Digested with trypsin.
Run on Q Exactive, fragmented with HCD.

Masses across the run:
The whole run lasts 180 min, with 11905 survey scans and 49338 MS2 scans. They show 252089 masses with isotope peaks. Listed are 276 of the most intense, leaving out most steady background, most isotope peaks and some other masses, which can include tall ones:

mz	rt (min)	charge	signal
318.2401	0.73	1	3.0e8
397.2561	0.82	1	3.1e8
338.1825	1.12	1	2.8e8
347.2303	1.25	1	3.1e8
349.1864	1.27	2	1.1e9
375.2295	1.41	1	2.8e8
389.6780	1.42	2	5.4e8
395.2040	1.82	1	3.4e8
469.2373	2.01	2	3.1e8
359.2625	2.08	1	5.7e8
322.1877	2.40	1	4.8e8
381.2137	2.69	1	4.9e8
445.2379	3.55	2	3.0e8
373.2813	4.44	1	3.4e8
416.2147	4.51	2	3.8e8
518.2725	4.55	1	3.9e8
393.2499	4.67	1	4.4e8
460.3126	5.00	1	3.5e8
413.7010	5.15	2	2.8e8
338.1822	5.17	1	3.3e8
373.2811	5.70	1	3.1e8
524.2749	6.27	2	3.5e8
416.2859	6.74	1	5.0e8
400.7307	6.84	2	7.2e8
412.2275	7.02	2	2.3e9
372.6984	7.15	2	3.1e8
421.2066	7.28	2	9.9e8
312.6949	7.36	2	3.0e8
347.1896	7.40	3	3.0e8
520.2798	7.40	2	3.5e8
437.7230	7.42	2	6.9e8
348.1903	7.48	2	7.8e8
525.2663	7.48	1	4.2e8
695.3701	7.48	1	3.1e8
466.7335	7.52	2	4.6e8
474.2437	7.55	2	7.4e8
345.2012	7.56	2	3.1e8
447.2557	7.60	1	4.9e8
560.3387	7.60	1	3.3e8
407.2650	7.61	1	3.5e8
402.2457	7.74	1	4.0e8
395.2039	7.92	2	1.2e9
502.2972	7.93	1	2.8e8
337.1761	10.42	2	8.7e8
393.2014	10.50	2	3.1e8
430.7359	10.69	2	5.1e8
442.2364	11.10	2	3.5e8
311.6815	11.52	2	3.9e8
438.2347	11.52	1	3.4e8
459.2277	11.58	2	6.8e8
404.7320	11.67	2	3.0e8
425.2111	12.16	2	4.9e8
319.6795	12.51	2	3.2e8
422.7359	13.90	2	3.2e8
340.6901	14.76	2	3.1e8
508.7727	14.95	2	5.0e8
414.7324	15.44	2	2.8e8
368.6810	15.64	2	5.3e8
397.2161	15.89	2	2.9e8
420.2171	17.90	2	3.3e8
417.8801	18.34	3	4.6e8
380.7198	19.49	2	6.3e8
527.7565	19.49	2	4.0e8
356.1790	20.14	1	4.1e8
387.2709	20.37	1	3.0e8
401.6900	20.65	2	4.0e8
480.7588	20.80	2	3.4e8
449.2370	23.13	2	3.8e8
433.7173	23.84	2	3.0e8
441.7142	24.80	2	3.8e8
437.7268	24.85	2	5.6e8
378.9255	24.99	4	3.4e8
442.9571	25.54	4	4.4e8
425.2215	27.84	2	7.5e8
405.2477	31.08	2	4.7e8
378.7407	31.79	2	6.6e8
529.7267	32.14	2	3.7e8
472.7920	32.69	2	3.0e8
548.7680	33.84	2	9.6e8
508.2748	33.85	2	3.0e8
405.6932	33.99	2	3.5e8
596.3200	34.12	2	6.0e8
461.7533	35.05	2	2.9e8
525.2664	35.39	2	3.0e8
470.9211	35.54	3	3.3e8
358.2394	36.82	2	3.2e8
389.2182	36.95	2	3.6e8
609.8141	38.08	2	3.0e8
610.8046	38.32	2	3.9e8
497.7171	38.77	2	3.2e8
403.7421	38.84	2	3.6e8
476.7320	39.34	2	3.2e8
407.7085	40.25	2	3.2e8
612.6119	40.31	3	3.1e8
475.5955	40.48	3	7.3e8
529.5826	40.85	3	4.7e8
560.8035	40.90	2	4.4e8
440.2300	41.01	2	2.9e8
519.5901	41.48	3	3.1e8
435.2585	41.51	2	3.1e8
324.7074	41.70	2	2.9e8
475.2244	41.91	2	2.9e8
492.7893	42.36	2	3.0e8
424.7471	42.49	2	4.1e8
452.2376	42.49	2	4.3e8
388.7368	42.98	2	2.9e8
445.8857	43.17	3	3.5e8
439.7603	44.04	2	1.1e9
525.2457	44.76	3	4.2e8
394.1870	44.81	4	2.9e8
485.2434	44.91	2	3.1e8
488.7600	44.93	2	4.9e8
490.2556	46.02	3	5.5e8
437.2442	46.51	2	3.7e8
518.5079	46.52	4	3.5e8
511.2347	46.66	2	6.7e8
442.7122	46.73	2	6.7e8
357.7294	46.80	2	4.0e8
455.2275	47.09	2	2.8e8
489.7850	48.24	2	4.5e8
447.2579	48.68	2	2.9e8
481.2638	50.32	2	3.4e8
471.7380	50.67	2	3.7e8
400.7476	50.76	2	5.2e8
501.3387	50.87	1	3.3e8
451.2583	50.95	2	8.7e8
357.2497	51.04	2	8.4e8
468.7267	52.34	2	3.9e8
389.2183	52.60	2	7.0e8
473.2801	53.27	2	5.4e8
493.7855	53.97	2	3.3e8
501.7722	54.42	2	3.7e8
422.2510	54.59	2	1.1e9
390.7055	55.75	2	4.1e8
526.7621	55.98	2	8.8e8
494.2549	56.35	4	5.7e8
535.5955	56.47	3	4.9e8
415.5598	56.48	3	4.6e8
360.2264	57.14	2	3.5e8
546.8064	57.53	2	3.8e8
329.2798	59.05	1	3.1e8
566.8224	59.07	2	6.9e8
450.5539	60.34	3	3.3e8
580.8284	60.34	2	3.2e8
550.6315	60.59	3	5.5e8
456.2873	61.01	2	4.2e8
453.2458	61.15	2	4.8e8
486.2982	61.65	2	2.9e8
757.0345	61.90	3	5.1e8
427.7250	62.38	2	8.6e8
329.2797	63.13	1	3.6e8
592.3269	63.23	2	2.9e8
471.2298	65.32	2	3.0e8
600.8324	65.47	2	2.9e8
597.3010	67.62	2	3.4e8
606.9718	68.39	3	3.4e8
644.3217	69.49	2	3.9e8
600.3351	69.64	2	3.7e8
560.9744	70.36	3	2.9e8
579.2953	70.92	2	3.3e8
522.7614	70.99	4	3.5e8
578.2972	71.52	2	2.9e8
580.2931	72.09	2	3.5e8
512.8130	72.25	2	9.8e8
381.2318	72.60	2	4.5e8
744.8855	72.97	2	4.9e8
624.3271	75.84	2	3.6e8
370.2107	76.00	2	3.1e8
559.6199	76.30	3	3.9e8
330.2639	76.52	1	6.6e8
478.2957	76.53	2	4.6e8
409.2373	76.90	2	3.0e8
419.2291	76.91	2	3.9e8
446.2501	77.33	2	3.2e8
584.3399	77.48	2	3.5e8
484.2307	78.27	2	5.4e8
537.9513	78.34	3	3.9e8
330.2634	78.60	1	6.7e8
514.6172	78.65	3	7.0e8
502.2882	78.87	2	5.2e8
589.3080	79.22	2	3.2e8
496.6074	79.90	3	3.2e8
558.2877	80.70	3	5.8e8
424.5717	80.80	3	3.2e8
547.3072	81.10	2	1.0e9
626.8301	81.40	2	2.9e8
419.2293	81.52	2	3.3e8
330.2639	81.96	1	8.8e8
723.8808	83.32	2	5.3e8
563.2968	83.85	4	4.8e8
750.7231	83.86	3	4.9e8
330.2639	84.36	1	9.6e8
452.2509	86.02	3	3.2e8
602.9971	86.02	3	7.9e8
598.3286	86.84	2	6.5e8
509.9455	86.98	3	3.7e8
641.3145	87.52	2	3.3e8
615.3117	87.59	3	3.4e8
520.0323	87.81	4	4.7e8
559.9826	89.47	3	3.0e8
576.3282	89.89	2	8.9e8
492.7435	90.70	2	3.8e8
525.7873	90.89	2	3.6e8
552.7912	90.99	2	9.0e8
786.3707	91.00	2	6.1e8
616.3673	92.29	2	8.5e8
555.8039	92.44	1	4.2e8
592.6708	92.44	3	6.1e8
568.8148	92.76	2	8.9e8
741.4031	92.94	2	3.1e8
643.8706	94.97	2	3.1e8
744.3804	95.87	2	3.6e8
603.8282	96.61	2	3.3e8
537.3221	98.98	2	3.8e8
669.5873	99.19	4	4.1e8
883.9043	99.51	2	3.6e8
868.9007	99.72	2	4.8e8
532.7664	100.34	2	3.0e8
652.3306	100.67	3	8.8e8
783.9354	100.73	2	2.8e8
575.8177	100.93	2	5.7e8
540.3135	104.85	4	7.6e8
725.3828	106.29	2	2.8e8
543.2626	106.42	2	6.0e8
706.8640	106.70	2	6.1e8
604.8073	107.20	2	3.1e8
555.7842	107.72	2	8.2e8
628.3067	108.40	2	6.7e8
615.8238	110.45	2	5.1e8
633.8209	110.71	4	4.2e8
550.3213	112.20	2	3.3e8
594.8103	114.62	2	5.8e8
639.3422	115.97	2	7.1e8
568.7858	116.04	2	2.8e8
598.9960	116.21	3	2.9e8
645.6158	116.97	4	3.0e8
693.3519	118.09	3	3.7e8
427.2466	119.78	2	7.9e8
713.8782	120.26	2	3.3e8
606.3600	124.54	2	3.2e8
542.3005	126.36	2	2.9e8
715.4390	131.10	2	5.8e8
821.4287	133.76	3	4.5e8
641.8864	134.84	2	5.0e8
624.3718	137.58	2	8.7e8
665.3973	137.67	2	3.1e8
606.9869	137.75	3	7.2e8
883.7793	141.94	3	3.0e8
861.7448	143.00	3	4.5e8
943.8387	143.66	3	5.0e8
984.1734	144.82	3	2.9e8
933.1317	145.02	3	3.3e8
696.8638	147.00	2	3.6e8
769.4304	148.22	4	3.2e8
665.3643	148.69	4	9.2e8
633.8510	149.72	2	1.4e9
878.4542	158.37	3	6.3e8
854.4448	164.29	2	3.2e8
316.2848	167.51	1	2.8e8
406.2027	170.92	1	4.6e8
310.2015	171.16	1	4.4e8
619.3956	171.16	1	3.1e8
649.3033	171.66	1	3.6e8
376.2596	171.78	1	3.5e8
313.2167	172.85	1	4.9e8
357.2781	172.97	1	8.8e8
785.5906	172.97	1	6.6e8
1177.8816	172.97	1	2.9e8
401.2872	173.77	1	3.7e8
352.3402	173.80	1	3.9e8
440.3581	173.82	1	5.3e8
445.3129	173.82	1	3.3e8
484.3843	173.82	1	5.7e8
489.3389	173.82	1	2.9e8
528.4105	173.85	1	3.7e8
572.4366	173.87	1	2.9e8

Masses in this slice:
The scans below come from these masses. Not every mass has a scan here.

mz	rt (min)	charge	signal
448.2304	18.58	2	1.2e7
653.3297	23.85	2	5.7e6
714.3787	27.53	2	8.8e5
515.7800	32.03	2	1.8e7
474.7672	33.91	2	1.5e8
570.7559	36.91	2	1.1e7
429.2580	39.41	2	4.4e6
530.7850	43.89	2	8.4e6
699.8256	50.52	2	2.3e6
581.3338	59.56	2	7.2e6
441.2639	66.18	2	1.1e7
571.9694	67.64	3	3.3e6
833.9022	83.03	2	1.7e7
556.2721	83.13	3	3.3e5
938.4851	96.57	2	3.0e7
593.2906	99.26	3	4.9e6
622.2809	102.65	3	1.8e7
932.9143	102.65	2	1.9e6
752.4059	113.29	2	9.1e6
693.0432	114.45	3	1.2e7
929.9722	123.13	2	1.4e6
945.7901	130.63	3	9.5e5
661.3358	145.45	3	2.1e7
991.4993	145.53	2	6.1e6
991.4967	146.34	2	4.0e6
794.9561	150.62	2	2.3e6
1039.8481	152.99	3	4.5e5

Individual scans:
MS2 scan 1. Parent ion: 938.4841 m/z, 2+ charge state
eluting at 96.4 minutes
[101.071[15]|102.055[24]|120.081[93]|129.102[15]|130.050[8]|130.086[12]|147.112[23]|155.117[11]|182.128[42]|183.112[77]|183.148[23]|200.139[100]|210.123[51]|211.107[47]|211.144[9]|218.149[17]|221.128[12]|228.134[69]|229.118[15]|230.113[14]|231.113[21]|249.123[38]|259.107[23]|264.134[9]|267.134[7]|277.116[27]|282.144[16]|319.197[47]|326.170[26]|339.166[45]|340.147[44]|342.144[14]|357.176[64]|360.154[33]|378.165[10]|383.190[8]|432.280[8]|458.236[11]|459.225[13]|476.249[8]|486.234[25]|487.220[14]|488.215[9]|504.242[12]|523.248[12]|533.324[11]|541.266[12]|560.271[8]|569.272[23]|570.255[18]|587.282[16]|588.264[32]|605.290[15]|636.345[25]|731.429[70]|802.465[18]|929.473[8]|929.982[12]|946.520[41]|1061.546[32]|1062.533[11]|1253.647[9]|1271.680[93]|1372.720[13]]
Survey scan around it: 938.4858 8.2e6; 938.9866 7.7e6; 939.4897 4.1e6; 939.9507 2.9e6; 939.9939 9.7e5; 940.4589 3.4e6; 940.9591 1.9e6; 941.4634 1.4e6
Peak assignments: 147.11 (y1 +K), 218.15 (y2 +A), 319.20 (y3 +T), 432.28 (y4 +I), 533.32 (y5 +T), 731.43 (y7 +PT), 802.47 (y8 +A), 946.52 (y10 +GS), 1061.55 (y11 +D), 1271.68 (y13 +PL), 636.35 (y13(2+)), 1372.72 (y14 +T), 228.13 (b2 +QV), 357.18 (b3 +E), 504.24 (b4 +F), 605.29 (b5 +T), 129.10 (y1-18), 130.09 (y1-17), 210.12 (b2-18), 211.11 (b2-17), 339.17 (b3-18), 340.15 (b3-17), 486.23 (b4-18), 487.22 (b4-17), 587.28 (b5-18), 588.26 (b5-17), 101.07 (a1), 200.14 (a2), 476.25 (a4), 929.47 (p-18(2+)), 183.15 (int. PL-28), 211.14 (int. PL), 221.13 (int. FT-28), 229.12 (int. VE), 231.11 (int. FT-18), 249.12 (int. FT), 259.11 (int. EF-18), 277.12 (int. EF), 326.17 (int. PLD), 360.15 (int. EFT-18), 378.17 (int. EFT), 383.19 (int. PLDG), 102.06 (imm. E), 120.08 (imm. F), 929.98 (p-18(2+) 13C)
Potential peptides:
  QVEFTPLDGSAPTTITAK (99%)

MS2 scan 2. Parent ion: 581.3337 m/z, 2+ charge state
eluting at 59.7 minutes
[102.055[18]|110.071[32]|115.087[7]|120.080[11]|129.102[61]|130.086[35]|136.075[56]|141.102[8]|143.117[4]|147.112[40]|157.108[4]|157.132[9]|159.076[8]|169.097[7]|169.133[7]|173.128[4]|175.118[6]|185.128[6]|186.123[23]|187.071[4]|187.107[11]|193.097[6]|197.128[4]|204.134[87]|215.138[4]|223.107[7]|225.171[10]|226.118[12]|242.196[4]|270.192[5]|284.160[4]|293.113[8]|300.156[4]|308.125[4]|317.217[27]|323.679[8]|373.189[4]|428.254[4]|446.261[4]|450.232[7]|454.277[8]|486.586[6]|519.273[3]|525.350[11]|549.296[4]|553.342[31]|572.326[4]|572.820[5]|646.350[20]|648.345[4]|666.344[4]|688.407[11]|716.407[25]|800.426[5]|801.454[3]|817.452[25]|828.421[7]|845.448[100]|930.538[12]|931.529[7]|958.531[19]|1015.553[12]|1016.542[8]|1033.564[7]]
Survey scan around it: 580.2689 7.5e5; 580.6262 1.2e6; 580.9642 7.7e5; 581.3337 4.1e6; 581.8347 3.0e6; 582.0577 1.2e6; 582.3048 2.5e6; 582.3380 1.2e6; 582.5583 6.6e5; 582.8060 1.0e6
Peak assignments: 147.11 (y1 +K), 204.13 (y2 +G), 317.22 (y3 +I), 446.26 (y4 +E), 270.19 (b2 +RL), 454.28 (b4 +PS), 553.34 (b5 +V), 716.41 (b6 +Y), 845.45 (b7 +E), 958.53 (b8 +I), 1015.55 (b9 +G), 129.10 (y1-18), 130.09 (y1-17), 186.12 (y2-18), 187.11 (y2-17), 428.25 (y4-18), 828.42 (b7-17), 242.20 (a2), 525.35 (a5), 817.45 (a7), 930.54 (a8), 572.33 (p-18(2+)), 572.82 (p-17(2+)), 284.16 (int. PSV), 293.11 (int. YE), 300.16 (int. EIG), 102.06 (imm. E), 136.08 (imm. Y)
Potential peptides:
  RLPSVYEIGK (99%)

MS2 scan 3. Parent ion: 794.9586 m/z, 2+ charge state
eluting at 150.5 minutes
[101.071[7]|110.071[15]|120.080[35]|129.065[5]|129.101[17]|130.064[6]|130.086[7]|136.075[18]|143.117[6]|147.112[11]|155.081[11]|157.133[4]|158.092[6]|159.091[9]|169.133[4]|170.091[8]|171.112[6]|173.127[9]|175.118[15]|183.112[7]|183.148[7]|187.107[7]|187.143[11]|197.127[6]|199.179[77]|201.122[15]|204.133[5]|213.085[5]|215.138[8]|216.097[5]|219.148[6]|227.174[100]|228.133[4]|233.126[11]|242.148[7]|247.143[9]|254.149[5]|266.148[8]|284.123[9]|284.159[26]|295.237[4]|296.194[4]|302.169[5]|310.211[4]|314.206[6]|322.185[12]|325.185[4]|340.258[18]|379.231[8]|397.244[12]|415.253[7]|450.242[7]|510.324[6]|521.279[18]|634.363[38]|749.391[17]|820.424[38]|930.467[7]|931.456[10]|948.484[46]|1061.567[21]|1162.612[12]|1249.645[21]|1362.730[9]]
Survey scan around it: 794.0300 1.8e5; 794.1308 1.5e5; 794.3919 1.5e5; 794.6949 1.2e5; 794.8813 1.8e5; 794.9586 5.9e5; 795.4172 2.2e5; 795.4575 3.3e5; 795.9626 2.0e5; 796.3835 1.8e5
Peak assignments: 175.12 (y1 +R), 322.19 (y2 +F), 450.24 (y3 +Q), 521.28 (y4 +A), 634.36 (y5 +I), 749.39 (y6 +D), 820.42 (y7 +A), 948.48 (y8 +Q), 1061.57 (y9 +L), 1162.61 (y10 +T), 1249.65 (y11 +S), 1362.73 (y12 +L), 227.17 (b2 +LL), 340.26 (b3 +L), 158.09 (y1-17), 930.47 (y8-18), 931.46 (y8-17), 510.32 (b5-18), 199.18 (a2), 173.13 (int. LS-28), 183.11 (int. LS-18), 187.14 (int. TL-28), 197.13 (int. TL-18), 201.12 (int. LS), 215.14 (int. TL), 242.15 (int. LQ), 284.16 (int. LST-18), 296.19 (int. LLS-18), 302.17 (int. LST), 314.21 (int. LLS), 415.25 (int. LLST), 101.07 (imm. Q), 120.08 (imm. F)
Potential peptides:
  LLLSTLQADIAQFR (99%)

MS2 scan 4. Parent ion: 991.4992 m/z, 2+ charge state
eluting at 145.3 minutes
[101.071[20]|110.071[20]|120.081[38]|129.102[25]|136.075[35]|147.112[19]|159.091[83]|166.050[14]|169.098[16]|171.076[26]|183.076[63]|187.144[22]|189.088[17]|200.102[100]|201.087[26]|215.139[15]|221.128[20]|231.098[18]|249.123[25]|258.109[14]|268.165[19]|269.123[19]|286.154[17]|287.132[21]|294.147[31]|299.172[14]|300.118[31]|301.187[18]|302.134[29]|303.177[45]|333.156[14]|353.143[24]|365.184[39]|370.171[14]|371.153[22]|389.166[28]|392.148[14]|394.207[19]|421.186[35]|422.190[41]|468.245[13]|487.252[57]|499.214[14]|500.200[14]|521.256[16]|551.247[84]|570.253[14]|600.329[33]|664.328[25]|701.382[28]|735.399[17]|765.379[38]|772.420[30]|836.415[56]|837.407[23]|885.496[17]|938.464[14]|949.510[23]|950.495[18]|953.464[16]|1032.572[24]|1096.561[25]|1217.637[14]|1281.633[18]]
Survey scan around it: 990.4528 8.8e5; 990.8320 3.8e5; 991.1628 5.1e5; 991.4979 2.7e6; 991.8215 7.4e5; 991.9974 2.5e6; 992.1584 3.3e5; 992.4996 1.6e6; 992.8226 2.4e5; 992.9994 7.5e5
Peak assignments: 147.11 (y1 +K), 294.15 (y2 +M(ox)), 365.18 (y3 +A), 551.25 (y5 +GE), 664.33 (y6 +I), 765.38 (y7 +T), 836.42 (y8 +A), 1096.56 (y10 +FI), 1281.63 (y12 +NA), 200.10 (b2 +AQ), 287.13 (b3 +S), 129.10 (y1-18), 301.19 (y3-64), 487.25 (y5-64), 600.33 (y6-64), 701.38 (y7-64), 772.42 (y8-64), 885.50 (y9-64), 1032.57 (y10-64), 183.08 (b2-17), 269.12 (b3-18), 370.17 (b4-18), 371.15 (b4-17), 499.21 (b5-18), 500.20 (b5-17), 570.25 (b6-18), 258.11 (int. GEA), 299.17 (int. ALN), 302.13 (int. TEA), 333.16 (int. NAF), 389.17 (int. STEA), 101.07 (imm. Q), 120.08 (imm. F)
Potential peptides:
  AQSTEALNAFIATIGEAM(ox)K (99%)

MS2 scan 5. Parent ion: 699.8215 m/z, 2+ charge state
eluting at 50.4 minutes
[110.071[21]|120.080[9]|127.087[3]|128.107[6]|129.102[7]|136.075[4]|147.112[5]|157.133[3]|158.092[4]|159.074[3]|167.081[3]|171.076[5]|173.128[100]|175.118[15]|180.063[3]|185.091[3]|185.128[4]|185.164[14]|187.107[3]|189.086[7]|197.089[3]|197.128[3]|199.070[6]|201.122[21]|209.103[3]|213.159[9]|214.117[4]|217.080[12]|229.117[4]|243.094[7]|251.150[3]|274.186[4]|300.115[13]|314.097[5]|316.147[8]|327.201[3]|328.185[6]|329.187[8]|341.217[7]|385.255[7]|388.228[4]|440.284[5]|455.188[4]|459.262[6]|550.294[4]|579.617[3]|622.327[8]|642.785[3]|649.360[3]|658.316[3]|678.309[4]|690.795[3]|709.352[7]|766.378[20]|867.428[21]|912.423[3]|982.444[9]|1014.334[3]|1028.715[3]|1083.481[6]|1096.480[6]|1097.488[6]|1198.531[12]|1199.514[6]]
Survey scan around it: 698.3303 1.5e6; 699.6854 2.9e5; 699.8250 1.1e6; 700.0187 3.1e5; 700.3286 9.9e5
Peak assignments: 175.12 (y1 +R), 274.19 (y2 +V), 388.23 (y3 +N), 459.26 (y4 +A), 622.33 (y5 +Y), 709.35 (y6 +S), 766.38 (y7 +G), 867.43 (y8 +T), 982.44 (y9 +D), 1198.53 (y11 +DT), 201.12 (b2 +SI), 316.15 (b3 +D), 158.09 (y1-17), 173.13 (a2), 159.07 (int. TG), 189.09 (int. DT-28), 199.07 (int. DT-18), 214.12 (int. NV), 217.08 (int. DT), 229.12 (int. ID), 136.08 (imm. Y)
Potential peptides:
  SIDTDTGSYANVR (99%)

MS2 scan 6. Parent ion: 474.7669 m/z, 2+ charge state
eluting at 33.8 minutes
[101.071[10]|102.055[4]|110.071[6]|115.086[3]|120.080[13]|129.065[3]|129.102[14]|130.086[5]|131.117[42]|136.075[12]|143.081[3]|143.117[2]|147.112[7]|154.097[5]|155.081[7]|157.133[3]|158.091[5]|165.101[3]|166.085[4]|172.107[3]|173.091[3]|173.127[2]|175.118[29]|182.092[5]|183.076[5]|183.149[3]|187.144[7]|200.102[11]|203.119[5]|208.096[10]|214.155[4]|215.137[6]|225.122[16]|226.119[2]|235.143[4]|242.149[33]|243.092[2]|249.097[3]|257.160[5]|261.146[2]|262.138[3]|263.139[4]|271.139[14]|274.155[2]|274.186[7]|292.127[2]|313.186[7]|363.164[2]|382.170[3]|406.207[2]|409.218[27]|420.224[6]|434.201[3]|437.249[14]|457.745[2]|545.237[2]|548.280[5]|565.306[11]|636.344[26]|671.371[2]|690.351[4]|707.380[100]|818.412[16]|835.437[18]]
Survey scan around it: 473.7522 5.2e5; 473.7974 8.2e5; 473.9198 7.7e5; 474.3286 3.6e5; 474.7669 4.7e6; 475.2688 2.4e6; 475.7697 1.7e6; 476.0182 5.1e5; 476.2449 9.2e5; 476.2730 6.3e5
Peak assignments: 175.12 (y1 +R), 274.19 (y2 +V), 437.25 (y3 +Y), 565.31 (y4 +Q), 636.34 (y5 +A), 707.38 (y6 +A), 835.44 (y7 +Q), 242.15 (b2 +IQ), 313.19 (b3 +A), 158.09 (y1-17), 257.16 (y2-17), 420.22 (y3-17), 548.28 (y4-17), 690.35 (y6-17), 818.41 (y7-17), 225.12 (b2-17), 214.16 (a2), 115.09 (int. AA-28), 143.08 (int. AA), 172.11 (int. QA-28), 200.10 (int. QA), 235.14 (int. YV-28), 263.14 (int. YV), 271.14 (int. QAA), 292.13 (int. QY), 363.16 (int. AQY), 434.20 (int. AAQY), 101.07 (imm. Q), 136.08 (imm. Y)
Potential peptides:
  IQAAQYVR (99%)

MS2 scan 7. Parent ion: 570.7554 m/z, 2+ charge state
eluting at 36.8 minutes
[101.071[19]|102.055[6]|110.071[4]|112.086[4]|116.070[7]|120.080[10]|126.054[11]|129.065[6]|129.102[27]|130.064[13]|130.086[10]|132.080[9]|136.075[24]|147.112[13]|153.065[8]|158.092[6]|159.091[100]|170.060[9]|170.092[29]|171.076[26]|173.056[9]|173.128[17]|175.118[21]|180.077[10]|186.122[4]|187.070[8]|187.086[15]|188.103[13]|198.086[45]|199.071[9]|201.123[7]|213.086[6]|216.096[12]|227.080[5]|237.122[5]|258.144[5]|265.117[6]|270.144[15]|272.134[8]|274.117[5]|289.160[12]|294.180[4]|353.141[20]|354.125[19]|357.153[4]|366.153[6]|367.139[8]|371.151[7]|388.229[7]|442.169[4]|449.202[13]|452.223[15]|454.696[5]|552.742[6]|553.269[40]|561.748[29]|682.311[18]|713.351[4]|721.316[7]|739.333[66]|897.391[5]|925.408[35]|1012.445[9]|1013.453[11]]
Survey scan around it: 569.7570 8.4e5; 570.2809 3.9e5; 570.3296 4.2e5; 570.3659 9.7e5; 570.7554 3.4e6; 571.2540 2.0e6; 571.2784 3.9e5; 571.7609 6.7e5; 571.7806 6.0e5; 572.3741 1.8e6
Peak assignments: 175.12 (y1 +R), 289.16 (y2 +N), 452.22 (y3 +Y), 553.27 (y4 +T), 682.31 (y5 +E), 739.33 (y6 +G), 925.41 (y7 +W), 1012.45 (y8 +S), 216.10 (b2 +QS), 158.09 (y1-17), 272.13 (y2-17), 721.32 (y6-18), 454.70 (y7-17(2+)), 198.09 (b2-18), 199.07 (b2-17), 442.17 (b4-17), 101.07 (a1), 188.10 (a2), 561.75 (p-18(2+)), 187.07 (int. GE), 237.12 (int. TY-28), 265.12 (int. TY), 274.12 (int. SW), 102.06 (imm. E), 112.09 (imm. R-17), 136.08 (imm. Y), 159.09 (imm. W), 1013.45 (y8 13C)
Potential peptides:
  QSWGETYNR (99%)

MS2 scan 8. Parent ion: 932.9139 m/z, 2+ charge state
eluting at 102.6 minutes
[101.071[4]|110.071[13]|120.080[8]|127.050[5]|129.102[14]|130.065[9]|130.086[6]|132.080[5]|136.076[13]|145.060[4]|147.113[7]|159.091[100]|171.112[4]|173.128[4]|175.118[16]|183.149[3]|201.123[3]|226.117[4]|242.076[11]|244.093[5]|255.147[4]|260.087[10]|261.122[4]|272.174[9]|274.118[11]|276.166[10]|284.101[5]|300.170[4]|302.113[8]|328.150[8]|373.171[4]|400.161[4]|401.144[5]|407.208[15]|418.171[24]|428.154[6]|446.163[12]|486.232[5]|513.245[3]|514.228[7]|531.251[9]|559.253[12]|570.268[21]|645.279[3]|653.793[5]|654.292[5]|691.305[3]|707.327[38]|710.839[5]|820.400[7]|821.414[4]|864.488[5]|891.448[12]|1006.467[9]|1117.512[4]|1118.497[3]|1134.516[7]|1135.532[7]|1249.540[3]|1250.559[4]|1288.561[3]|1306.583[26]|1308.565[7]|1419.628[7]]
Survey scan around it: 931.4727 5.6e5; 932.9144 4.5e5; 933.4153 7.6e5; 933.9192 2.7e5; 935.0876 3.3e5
Peak assignments: 175.12 (y1 +R), 276.17 (y2 +T), 407.21 (y3 +M), 570.27 (y4 +Y), 707.33 (y5 +H), 891.45 (y7 +AI), 1006.47 (y8 +D), 1306.58 (y11 +GDQ), 653.79 (y11(2+)), 145.06 (b2 +GS), 260.09 (b3 +D), 446.16 (b4 +W), 559.25 (b5 +L), 1117.51 (y9-17), 1288.56 (y11-18), 645.28 (y11-17(2+)), 127.05 (b2-18), 242.08 (b3-18), 428.15 (b4-18), 418.17 (a4), 531.25 (a5), 171.11 (int. LG), 244.09 (int. DQ), 272.17 (int. WL-28), 274.12 (int. DW-28), 300.17 (int. WL), 302.11 (int. DW), 101.07 (imm. Q), 110.07 (imm. H), 136.08 (imm. Y), 159.09 (imm. W), 654.29 (y11(2+) 13C)
Potential peptides:
  GSDWLGDQDAIHYMTR (99%)

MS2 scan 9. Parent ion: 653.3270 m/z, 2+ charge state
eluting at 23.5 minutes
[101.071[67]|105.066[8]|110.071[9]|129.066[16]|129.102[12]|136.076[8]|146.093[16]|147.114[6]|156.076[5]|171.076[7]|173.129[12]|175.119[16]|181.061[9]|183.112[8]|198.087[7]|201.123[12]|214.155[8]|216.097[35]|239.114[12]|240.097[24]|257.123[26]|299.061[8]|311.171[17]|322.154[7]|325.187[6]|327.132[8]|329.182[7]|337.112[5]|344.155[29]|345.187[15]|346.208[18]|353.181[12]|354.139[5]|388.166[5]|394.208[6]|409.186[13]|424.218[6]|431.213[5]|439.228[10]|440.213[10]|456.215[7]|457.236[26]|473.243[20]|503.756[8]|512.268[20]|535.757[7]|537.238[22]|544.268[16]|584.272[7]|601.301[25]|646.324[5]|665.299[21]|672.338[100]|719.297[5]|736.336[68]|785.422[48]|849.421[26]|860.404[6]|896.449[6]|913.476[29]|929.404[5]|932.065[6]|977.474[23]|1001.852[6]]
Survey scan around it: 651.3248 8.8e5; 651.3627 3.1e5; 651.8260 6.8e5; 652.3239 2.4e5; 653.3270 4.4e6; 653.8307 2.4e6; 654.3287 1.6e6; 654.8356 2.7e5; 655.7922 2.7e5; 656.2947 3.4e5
Peak assignments: 175.12 (y1 +R), 322.15 (y2 +M(ox)), 409.19 (y3 +S), 537.24 (y4 +Q), 665.30 (y5 +Q), 736.34 (y6 +A), 849.42 (y7 +I), 977.47 (y8 +Q), 201.12 (b2 +LS), 329.18 (b3 +Q), 457.24 (b4 +Q), 345.19 (y3-64), 473.24 (y4-64), 601.30 (y5-64), 672.34 (y6-64), 785.42 (y7-64), 913.48 (y8-64), 544.27 (y9-18(2+)), 183.11 (b2-18), 311.17 (b3-18), 439.23 (b4-18), 440.21 (b4-17), 173.13 (a2), 344.16 (int. SQQ), 101.07 (imm. Q)
Potential peptides:
  LSQQIAQQSM(ox)R (90%)

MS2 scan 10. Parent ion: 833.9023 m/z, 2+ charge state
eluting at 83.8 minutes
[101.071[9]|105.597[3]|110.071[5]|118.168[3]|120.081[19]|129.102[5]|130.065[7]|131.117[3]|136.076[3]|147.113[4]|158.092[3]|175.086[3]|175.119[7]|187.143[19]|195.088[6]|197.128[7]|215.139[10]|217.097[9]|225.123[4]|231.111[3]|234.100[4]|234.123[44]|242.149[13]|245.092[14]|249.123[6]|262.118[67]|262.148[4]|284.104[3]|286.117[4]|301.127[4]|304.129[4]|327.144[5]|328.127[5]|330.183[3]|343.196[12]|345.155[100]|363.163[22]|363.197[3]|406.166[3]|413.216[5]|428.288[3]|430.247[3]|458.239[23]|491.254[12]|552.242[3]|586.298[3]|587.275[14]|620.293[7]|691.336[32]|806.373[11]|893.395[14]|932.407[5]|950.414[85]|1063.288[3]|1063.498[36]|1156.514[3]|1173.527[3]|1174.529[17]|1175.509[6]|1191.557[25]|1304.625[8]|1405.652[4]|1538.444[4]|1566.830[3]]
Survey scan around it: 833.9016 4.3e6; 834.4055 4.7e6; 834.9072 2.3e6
Peak assignments: 175.12 (y1 +R), 262.15 (y2 +S), 363.20 (y3 +T), 491.25 (y4 +Q), 620.29 (y5 +E), 691.34 (y6 +A), 806.37 (y7 +D), 893.40 (y8 +S), 950.41 (y9 +G), 1063.50 (y10 +L), 1191.56 (y11 +Q), 262.12 (b2 +NF), 363.16 (b3 +T), 1405.65 (b13), 158.09 (y1-17), 932.41 (y9-18), 1174.53 (y11-17), 245.09 (b2-17), 345.16 (b3-18), 458.24 (b4-18), 586.30 (b5-18), 587.28 (b5-17), 234.12 (a2), 187.14 (int. TI-28), 197.13 (int. TI-18), 215.14 (int. TI), 231.11 (int. FT-18), 242.15 (int. IQ), 249.12 (int. FT), 343.20 (int. TIQ), 101.07 (imm. Q), 120.08 (imm. F)
Potential peptides:
  NFTIQLGSDAEQTSR (99%)

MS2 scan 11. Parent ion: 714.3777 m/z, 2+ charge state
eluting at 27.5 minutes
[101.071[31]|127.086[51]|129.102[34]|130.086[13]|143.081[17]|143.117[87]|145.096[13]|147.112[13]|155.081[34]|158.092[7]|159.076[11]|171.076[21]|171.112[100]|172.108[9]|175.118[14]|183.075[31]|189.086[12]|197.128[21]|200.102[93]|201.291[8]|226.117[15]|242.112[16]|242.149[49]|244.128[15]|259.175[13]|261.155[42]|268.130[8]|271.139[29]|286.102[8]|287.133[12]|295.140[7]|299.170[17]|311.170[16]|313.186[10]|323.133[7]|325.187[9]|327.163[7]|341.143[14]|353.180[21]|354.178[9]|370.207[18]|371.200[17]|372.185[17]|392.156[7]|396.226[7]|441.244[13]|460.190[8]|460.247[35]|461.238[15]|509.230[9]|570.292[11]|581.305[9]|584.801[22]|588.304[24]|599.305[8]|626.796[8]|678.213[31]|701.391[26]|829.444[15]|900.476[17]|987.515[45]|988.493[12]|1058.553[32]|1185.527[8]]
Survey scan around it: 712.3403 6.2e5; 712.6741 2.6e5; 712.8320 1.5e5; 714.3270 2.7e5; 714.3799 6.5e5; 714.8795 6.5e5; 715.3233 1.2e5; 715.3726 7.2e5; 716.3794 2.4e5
Peak assignments: 147.11 (y1 +K), 261.16 (y2 +N), 460.25 (y4 +AQ), 588.30 (y5 +Q), 701.39 (y6 +L), 829.44 (y7 +Q), 900.48 (y8 +A), 987.52 (y9 +S), 1058.55 (y10 +A), 171.11 (b2 +AV), 242.15 (b3 +A), 370.21 (b4 +Q), 441.24 (b5 +A), 599.31 (b7 +SA), 129.10 (y1-18), 130.09 (y1-17), 244.13 (y2-17), 371.20 (y3-18), 372.19 (y3-17), 584.80 (y11-18(2+)), 353.18 (b4-17), 581.31 (b7-18), 143.12 (a2), 159.08 (int. AS), 172.11 (int. AQ-28), 200.10 (int. AQ), 271.14 (int. AQA), 287.13 (int. QAS), 299.17 (int. VAQ), 313.19 (int. AQL), 101.07 (imm. Q)
Potential peptides:
  AVAQASAQLQAQNK (90%)

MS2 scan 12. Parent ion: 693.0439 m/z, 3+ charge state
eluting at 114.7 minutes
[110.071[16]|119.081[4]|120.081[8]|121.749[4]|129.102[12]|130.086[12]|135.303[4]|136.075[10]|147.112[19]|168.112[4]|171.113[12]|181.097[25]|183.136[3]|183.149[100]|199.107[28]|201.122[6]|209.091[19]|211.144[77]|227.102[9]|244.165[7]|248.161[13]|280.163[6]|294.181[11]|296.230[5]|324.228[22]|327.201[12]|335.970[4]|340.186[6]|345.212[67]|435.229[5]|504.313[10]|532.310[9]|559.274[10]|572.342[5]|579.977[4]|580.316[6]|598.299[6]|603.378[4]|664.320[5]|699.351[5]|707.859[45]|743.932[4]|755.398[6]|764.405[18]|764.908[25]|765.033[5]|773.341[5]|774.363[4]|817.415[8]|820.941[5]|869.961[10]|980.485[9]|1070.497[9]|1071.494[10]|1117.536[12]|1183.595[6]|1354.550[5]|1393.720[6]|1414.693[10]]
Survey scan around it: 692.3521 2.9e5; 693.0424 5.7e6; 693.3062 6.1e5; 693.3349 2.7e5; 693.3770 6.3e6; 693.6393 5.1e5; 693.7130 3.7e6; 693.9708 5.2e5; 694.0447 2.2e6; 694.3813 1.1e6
Peak assignments: 147.11 (y1 +K), 248.16 (y2 +T), 345.21 (y3 +P), 572.34 (y6 +GGI), 817.42 (y8 +NM), 980.49 (y9 +Y), 1117.54 (y10 +H), 559.27 (y10(2+)), 707.86 (y13(2+) +PTV), 764.41 (y14(2+) +L), 820.94 (y15(2+) +I), 227.10 (b2 +EP), 340.19 (b3 +I), 129.10 (y1-18), 130.09 (y1-17), 327.20 (y3-18), 699.35 (y13-17(2+)), 755.40 (y14-18(2+)), 209.09 (b2-18), 532.31 (b5-18), 199.11 (a2), 171.11 (int. GI), 183.15 (int. PI-28), 201.12 (int. TV), 211.14 (int. PI), 324.23 (int. IPI), 598.30 (int. PTVHY), 110.07 (imm. H), 136.08 (imm. Y), 764.91 (y14(2+) 13C)
Potential peptides:
  EPIPILPTVHYNMGGIPTK (99%)

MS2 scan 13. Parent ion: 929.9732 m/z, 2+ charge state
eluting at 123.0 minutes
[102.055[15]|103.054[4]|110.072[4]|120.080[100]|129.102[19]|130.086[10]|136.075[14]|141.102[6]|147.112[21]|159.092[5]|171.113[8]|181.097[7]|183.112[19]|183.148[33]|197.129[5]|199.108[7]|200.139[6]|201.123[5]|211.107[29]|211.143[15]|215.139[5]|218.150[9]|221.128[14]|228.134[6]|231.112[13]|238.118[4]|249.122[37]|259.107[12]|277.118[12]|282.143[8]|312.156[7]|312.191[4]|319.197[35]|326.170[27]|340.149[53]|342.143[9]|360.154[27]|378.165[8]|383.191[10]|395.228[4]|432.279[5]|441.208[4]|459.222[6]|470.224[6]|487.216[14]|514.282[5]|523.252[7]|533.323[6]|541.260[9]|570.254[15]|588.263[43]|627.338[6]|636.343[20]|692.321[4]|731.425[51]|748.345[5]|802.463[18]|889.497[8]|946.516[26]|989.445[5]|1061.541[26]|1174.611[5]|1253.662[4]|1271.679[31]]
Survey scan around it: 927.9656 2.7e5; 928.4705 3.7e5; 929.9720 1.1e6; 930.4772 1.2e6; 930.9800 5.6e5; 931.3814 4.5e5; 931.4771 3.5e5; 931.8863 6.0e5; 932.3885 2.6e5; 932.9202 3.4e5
Compared with scan 1, the neutral mass is about 17.02 Da lighter. The peaks in common include that scan's y4, y5, y7, y8, y10, y11, y13 and y13(2+). Moved by the same mass: scan 1's b2 to 211.11, b3 to 340.15, b4 to 487.22, b5 to 588.26.
Peak assignments: 147.11 (y1 +K), 218.15 (y2 +A), 319.20 (y3 +T), 432.28 (y4 +I), 533.32 (y5 +T), 731.43 (y7 +PT), 802.46 (y8 +A), 889.50 (y9 +S), 946.52 (y10 +G), 1061.54 (y11 +D), 1271.68 (y13 +PL), 636.34 (y13(2+)), 211.11 (b2 +(pyro)-QV), 340.15 (b3 +E), 487.22 (b4 +F), 588.26 (b5 +T), 129.10 (y1-18), 130.09 (y1-17), 200.14 (y2-18), 201.12 (y2-17), 1253.66 (y13-18), 627.34 (y13-18(2+)), 570.25 (b5-18), 183.11 (a2), 312.16 (a3), 459.22 (a4), 171.11 (int. TP-28), 181.10 (int. TP-18), 183.15 (int. PL-28), 197.13 (int. TI-18), 199.11 (int. TP), 211.14 (int. PL), 215.14 (int. TI), 221.13 (int. FT-28), 231.11 (int. FT-18), 249.12 (int. FT), 259.11 (int. EF-18), 277.12 (int. EF), 312.19 (int. TPL), 326.17 (int. PLD), 360.15 (int. EFT-18), 378.17 (int. EFT), 383.19 (int. PLDG), 470.22 (int. PLDGS), 514.28 (int. PTTIT), 541.26 (int. PLDGSA), 102.06 (imm. E), 120.08 (imm. F)
Potential peptides:
  (pyro)-QVEFTPLDGSAPTTITAK (99%)

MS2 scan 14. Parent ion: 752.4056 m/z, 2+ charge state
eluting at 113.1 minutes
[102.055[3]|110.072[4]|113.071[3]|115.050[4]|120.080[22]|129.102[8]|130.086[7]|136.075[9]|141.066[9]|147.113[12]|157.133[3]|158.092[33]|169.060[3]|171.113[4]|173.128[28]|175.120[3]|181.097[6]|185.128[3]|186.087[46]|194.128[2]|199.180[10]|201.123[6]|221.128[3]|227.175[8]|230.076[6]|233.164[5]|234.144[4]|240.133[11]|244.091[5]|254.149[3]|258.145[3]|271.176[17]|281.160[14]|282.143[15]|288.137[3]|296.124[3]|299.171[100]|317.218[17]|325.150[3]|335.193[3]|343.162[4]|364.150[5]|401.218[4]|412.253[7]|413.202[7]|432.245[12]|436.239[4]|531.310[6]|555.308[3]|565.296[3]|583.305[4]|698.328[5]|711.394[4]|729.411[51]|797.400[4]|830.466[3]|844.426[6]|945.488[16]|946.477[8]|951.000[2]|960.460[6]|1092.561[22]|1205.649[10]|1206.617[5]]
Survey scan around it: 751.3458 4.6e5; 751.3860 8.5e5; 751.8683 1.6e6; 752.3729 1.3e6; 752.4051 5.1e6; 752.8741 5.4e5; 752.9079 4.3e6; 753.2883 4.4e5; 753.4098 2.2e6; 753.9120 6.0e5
Peak assignments: 147.11 (y1 +K), 317.22 (y3 +GL), 432.25 (y4 +D), 531.31 (y5 +V), 729.41 (y7 +PT), 945.49 (y9 +TD), 1092.56 (y10 +F), 1205.65 (y11 +L), 186.09 (b2 +NA), 299.17 (b3 +L), 412.25 (b4 +L), 129.10 (y1-18), 130.09 (y1-17), 169.06 (b2-17), 281.16 (b3-18), 282.14 (b3-17), 158.09 (a2), 271.18 (a3), 157.13 (int. AL-28), 171.11 (int. GL), 173.13 (int. TV-28), 185.13 (int. AL), 199.18 (int. LL-28), 201.12 (int. TV), 227.18 (int. LL), 364.15 (int. FTD), 413.20 (int. DPTV), 583.31 (int. PTVDGL), 120.08 (imm. F)
Potential peptides:
  NALLFTDPTVDGLK (99%)

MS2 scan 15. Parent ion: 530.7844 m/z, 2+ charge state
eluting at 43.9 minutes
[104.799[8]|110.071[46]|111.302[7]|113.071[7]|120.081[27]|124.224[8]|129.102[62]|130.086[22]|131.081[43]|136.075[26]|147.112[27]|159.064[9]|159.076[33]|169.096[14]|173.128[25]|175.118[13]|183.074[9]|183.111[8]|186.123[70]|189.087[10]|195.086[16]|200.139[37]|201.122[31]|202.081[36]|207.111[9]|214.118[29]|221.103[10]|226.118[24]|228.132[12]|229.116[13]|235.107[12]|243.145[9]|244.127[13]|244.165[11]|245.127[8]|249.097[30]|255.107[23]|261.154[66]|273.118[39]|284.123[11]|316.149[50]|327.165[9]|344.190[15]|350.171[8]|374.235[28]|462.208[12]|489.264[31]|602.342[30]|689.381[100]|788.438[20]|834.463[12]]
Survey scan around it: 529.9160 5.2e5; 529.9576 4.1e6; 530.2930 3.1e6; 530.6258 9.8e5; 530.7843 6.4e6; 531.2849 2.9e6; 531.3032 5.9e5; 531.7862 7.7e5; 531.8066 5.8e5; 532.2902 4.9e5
Peak assignments: 147.11 (y1 +K), 261.15 (y2 +N), 374.24 (y3 +L), 489.26 (y4 +D), 602.34 (y5 +L), 689.38 (y6 +S), 788.44 (y7 +V), 159.08 (b2 +AS), 273.12 (b3 +N), 129.10 (y1-18), 130.09 (y1-17), 243.15 (y2-18), 244.13 (y2-17), 255.11 (b3-18), 131.08 (a2), 245.13 (a3), 316.15 (int. SLD)
Potential peptides:
  ASNVSLDLNK (99%)

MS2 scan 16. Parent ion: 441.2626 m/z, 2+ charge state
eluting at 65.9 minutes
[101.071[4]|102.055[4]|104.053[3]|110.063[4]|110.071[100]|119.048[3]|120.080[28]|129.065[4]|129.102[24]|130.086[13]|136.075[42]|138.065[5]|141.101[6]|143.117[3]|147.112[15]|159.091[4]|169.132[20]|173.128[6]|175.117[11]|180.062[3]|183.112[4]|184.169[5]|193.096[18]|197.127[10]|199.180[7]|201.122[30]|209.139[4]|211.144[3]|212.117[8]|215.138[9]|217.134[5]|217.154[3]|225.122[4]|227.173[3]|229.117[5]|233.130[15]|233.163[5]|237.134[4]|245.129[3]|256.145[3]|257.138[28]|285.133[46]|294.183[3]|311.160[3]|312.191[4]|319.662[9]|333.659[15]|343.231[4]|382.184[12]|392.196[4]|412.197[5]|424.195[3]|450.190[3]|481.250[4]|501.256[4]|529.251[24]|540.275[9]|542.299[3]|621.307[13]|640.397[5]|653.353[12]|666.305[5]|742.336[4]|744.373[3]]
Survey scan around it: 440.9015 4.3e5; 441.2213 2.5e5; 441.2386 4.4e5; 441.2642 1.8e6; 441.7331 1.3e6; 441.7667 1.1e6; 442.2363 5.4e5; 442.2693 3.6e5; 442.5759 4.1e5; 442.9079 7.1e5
Peak assignments: -
Potential peptides: unassigned

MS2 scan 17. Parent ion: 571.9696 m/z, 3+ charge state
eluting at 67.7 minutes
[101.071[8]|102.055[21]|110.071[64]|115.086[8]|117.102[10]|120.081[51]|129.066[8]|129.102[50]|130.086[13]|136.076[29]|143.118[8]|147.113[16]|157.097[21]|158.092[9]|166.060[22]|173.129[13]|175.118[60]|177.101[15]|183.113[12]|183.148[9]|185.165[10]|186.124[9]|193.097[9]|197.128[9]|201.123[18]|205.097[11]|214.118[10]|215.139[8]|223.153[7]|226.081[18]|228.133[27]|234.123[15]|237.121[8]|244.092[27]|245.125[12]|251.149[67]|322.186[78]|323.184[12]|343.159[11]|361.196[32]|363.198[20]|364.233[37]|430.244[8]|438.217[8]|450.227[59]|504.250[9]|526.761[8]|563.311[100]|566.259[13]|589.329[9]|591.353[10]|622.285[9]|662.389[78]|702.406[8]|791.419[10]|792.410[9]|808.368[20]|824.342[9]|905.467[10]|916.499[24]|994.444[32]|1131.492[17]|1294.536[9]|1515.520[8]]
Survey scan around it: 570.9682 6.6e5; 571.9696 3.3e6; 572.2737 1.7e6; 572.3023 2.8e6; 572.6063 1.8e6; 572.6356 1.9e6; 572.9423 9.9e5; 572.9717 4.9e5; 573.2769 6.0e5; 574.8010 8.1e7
Peak assignments: 175.12 (y1 +R), 363.20 (y3 +TS), 450.23 (y4 +S), 563.31 (y5 +I), 791.42 (y7 +EV), 905.47 (y8 +N), 251.15 (b2 +IH), 364.23 (b3 +I), 591.35 (b5 +LN), 662.39 (b6 +A), 526.76 (b9(2+) +M(ox)NE), 158.09 (y1-17), 245.13 (y2-17), 323.18 (b6-17(2+)), 792.41 (b7-17), 223.15 (a2), 173.13 (int. IS-28), 183.11 (int. IS-18), 201.12 (int. IS), 226.08 (int. NE-18), 228.13 (int. LN), 244.09 (int. NE), 343.16 (int. NEV), 102.06 (imm. E), 110.07 (imm. H)
Potential peptides:
  IHILNAM(ox)NEVISTSR (99%)

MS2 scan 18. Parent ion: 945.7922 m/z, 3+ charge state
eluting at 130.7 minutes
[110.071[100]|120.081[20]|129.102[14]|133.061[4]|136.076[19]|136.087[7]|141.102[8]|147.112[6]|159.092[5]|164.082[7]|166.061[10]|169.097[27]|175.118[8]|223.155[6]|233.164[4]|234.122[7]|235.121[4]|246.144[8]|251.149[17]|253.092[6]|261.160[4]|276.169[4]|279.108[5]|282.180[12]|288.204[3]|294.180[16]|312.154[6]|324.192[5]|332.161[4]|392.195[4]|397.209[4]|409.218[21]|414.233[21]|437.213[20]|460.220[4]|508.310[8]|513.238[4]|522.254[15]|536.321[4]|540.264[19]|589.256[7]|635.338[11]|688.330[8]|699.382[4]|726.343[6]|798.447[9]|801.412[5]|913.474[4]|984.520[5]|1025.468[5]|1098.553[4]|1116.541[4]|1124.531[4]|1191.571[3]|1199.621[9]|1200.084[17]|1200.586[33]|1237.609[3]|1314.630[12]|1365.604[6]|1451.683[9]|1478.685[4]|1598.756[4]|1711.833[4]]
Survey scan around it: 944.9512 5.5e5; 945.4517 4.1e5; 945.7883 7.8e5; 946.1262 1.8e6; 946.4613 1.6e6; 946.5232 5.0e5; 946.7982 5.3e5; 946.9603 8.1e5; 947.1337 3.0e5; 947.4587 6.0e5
Peak assignments: 175.12 (y1 +R), 276.17 (y2 +T), 536.32 (y4 +FL), 699.38 (y5 +Y), 798.45 (y6 +V), 913.47 (y7 +D), 984.52 (y8 +A), 1098.55 (y9 +N), 1314.63 (y11 +DT), 1451.68 (y12 +H), 726.34 (y12(2+)), 1598.76 (y13 +F), 1711.83 (y14 +L), 1200.08 (y20(2+)), 437.21 (b4), 1025.47 (b9), 513.24 (b9(2+)), 1124.53 (b10 +V), 1237.61 (b11 +L), 1191.57 (y20-17(2+)), 409.22 (a4), 141.10 (int. PA-28), 169.10 (int. PA), 223.16 (int. IH-28), 233.16 (int. LF-28), 251.15 (int. IH), 253.09 (int. HD), 261.16 (int. LF), 332.16 (int. PAY), 460.22 (int. PAYQ), 589.26 (int. PAYQE), 688.33 (int. PAYQEV), 110.07 (imm. H), 120.08 (imm. F), 136.08 (imm. Y), 1200.59 (y20(2+) 13C)
Potential peptides:
  ADIHPAYQEVLFHDTNADVYFLTR (99%)

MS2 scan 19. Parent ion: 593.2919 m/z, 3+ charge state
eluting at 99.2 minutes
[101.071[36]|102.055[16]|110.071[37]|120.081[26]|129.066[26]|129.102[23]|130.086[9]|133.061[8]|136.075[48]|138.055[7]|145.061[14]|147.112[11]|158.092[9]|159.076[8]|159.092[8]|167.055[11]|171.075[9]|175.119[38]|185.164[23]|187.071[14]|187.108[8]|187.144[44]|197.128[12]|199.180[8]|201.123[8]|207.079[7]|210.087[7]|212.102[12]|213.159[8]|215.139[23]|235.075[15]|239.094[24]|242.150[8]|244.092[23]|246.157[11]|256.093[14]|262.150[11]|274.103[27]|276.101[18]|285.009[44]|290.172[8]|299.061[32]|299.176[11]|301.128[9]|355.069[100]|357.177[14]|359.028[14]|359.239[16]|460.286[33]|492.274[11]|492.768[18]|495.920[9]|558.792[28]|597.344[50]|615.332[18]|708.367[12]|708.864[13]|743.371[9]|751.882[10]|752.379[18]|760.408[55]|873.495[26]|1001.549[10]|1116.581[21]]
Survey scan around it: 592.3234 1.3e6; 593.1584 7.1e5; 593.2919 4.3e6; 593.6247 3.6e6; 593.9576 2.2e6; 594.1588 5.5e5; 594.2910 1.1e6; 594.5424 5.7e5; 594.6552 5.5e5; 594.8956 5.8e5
Peak assignments: 175.12 (y1 +R), 246.16 (y2 +A), 359.24 (y3 +L), 460.29 (y4 +T), 597.34 (y5 +H), 299.18 (y5(2+)), 760.41 (y6 +Y), 873.50 (y7 +L), 1001.55 (y8 +Q), 1116.58 (y9 +D), 558.79 (y9(2+)), 615.33 (y10(2+) +I), 708.37 (y12(2+) +GE), 751.88 (y13(2+) +S), 129.07 (b2 +GA), 276.10 (b3 +M(ox)), 158.09 (y1-17), 290.17 (y5-18(2+)), 492.27 (y8-18(2+)), 492.77 (y8-17(2+)), 212.10 (b3-64), 101.07 (a2), 145.06 (int. SG), 159.08 (int. GE-28), 187.07 (int. GE), 187.14 (int. TL-28), 197.13 (int. TL-18), 207.08 (int. M(ox)S-28), 215.14 (int. TL), 235.08 (int. M(ox)S), 242.15 (int. QL), 244.09 (int. DQ), 256.09 (int. SGE-18), 274.10 (int. SGE), 301.13 (int. YH), 357.18 (int. IDQ), 102.06 (imm. E), 110.07 (imm. H), 136.08 (imm. Y), 708.86 (y12(2+) 13C), 752.38 (y13(2+) 13C)
Potential peptides:
  GAM(ox)SGEIDQLYHTLAR (99%)

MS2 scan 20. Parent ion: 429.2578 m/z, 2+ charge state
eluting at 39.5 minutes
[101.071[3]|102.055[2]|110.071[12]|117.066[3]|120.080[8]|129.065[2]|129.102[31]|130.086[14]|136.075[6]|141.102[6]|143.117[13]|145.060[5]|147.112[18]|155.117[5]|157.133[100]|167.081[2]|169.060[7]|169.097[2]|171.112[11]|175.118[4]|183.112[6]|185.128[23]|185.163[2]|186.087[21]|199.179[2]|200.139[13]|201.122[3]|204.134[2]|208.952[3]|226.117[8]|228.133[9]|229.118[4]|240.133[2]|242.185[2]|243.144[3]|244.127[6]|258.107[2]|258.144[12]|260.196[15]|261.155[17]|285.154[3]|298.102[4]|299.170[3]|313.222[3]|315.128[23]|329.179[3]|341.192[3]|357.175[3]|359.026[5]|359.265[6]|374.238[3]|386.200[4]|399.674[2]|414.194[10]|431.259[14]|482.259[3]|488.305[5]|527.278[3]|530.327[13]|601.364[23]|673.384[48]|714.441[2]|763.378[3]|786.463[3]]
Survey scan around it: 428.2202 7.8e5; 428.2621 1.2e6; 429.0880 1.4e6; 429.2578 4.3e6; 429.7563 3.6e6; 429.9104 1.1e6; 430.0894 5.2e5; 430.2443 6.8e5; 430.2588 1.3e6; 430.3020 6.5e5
Peak assignments: 147.11 (y1 +K), 260.20 (y2 +L), 359.27 (y3 +V), 488.31 (y4 +E), 673.38 (y6 +GQ), 786.46 (y7 +L), 185.13 (b2 +AL), 129.10 (y1-18), 130.09 (y1-17), 242.19 (y2-18), 157.13 (a2), 299.17 (int. LGQ), 315.13 (int. GQE), 357.18 (int. QEV), 414.19 (int. GQEV), 101.07 (imm. Q), 102.06 (imm. E)
Potential peptides:
  ALGQEVLK (99%)

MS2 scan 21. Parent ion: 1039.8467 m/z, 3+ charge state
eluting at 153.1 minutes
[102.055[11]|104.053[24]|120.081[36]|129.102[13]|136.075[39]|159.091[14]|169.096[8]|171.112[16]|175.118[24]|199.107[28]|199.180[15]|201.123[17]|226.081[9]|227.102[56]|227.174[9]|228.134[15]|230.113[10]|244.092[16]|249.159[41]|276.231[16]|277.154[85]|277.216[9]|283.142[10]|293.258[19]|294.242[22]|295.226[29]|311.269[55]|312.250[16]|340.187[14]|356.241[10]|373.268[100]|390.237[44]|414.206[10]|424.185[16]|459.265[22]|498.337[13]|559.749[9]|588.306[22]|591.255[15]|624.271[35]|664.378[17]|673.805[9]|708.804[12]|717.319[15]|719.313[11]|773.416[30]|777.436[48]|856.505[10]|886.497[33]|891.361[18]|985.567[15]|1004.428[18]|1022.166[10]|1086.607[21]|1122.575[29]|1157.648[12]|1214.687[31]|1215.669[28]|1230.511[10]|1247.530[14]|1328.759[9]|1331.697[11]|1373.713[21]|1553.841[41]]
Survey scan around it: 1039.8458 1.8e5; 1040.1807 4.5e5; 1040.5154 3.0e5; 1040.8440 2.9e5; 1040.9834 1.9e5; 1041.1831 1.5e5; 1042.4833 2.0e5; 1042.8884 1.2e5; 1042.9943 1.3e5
Peak assignments: 175.12 (y1 +R), 459.27 (y4 +AVN), 588.31 (y5 +E), 773.42 (y6 +K(cam)), 886.50 (y7 +I), 985.57 (y8 +V), 1086.61 (y9 +T), 1157.65 (y10 +A), 1214.69 (y11 +G), 664.38 (y12(2+) +L), 1553.84 (y14 +PE), 777.44 (y14(2+)), 199.11 (b2 +TP), 591.26 (b6), 719.31 (b7 +Q), 891.36 (b9 +GD), 1004.43 (b10 +L), 1247.53 (b12 +NE), 1230.51 (b12-17), 171.11 (a2), 230.11 (int. GAT), 340.19 (int. PEL), 102.06 (imm. E), 104.05 (imm. M), 120.08 (imm. F)
Potential peptides:
  TPMGGFQGDLNEVSMPELGATVIK(cam)EAVNR (90%)

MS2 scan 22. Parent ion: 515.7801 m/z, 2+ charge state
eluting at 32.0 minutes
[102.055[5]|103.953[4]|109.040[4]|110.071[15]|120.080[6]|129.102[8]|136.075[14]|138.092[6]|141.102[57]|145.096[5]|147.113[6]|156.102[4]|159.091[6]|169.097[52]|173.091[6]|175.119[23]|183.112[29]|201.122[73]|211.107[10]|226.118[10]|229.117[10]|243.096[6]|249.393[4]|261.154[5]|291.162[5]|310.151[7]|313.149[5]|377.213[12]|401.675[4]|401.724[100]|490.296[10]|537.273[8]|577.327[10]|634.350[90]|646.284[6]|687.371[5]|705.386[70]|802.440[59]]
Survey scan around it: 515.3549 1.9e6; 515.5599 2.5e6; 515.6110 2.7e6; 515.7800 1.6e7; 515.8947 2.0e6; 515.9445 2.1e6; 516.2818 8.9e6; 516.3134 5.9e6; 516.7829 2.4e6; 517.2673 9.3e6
Peak assignments: 175.12 (y1 +R), 377.21 (y3 +TT), 490.30 (y4 +L), 577.33 (y5 +S), 634.35 (y6 +G), 705.39 (y7 +A), 802.44 (y8 +P), 401.72 (y8(2+)), 229.12 (b2 +EV), 687.37 (y7-18), 211.11 (b2-18), 102.06 (a1), 201.12 (a2), 141.10 (int. PA-28), 169.10 (int. PA), 226.12 (int. PAG), 313.15 (int. PAGS)
Potential peptides:
  EVPAGSLTTR (99%)

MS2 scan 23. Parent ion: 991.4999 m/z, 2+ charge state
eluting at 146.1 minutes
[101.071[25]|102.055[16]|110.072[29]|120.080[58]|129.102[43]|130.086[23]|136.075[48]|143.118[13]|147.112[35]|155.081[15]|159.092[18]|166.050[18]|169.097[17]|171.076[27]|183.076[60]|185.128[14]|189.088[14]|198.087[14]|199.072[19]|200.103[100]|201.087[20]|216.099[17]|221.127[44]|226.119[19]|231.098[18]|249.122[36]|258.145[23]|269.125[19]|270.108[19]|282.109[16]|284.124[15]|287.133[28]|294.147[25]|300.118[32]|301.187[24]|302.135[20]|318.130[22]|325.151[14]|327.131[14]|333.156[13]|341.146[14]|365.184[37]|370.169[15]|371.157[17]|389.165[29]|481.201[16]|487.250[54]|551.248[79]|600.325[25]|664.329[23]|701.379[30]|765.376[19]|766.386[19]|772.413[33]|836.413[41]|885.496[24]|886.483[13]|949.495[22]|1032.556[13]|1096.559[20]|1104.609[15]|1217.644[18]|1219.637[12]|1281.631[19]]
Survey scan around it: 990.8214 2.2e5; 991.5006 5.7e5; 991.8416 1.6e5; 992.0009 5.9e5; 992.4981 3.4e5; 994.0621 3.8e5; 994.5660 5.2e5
Same precursor as scan 4. The peaks in common include that scan's y2, y3, y5, y6, y7, y8, y10 and y12.
Peak assignments: 147.11 (y1 +K), 294.15 (y2 +M(ox)), 365.18 (y3 +A), 551.25 (y5 +GE), 664.33 (y6 +I), 765.38 (y7 +T), 836.41 (y8 +A), 949.50 (y9 +I), 1096.56 (y10 +F), 1281.63 (y12 +NA), 200.10 (b2 +AQ), 287.13 (b3 +S), 129.10 (y1-18), 130.09 (y1-17), 301.19 (y3-64), 487.25 (y5-64), 701.38 (y7-64), 772.41 (y8-64), 885.50 (y9-64), 1217.64 (y12-64), 183.08 (b2-17), 269.13 (b3-18), 270.11 (b3-17), 370.17 (b4-18), 371.16 (b4-17), 284.12 (int. TEA-18), 300.12 (int. STE-18), 302.14 (int. TEA), 318.13 (int. STE), 333.16 (int. NAF), 389.17 (int. STEA), 101.07 (imm. Q), 102.06 (imm. E), 120.08 (imm. F)
Potential peptides:
  AQSTEALNAFIATIGEAM(ox)K (99%)

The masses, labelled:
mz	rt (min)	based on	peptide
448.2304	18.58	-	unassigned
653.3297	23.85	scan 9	LSQQIAQQSM(ox)R
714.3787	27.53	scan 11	AVAQASAQLQAQNK
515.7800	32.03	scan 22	EVPAGSLTTR
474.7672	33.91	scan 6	IQAAQYVR
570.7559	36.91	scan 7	QSWGETYNR
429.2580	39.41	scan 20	ALGQEVLK
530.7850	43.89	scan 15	ASNVSLDLNK
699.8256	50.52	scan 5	SIDTDTGSYANVR
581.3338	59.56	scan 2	RLPSVYEIGK
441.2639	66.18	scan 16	unassigned
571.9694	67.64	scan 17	IHILNAM(ox)NEVISTSR
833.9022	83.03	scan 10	NFTIQLGSDAEQTSR
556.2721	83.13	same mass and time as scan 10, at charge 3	NFTIQLGSDAEQTSR
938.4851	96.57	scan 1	QVEFTPLDGSAPTTITAK
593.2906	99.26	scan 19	GAM(ox)SGEIDQLYHTLAR
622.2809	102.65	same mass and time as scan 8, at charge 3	GSDWLGDQDAIHYMTR
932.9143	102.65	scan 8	GSDWLGDQDAIHYMTR
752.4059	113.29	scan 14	NALLFTDPTVDGLK
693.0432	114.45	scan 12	EPIPILPTVHYNMGGIPTK
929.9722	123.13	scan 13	(pyro)-QVEFTPLDGSAPTTITAK
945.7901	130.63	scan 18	ADIHPAYQEVLFHDTNADVYFLTR
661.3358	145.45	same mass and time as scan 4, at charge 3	AQSTEALNAFIATIGEAM(ox)K
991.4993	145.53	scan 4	AQSTEALNAFIATIGEAM(ox)K
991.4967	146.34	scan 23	AQSTEALNAFIATIGEAM(ox)K
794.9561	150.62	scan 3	LLLSTLQADIAQFR
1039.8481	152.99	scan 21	TPMGGFQGDLNEVSMPELGATVIK(cam)EAVNR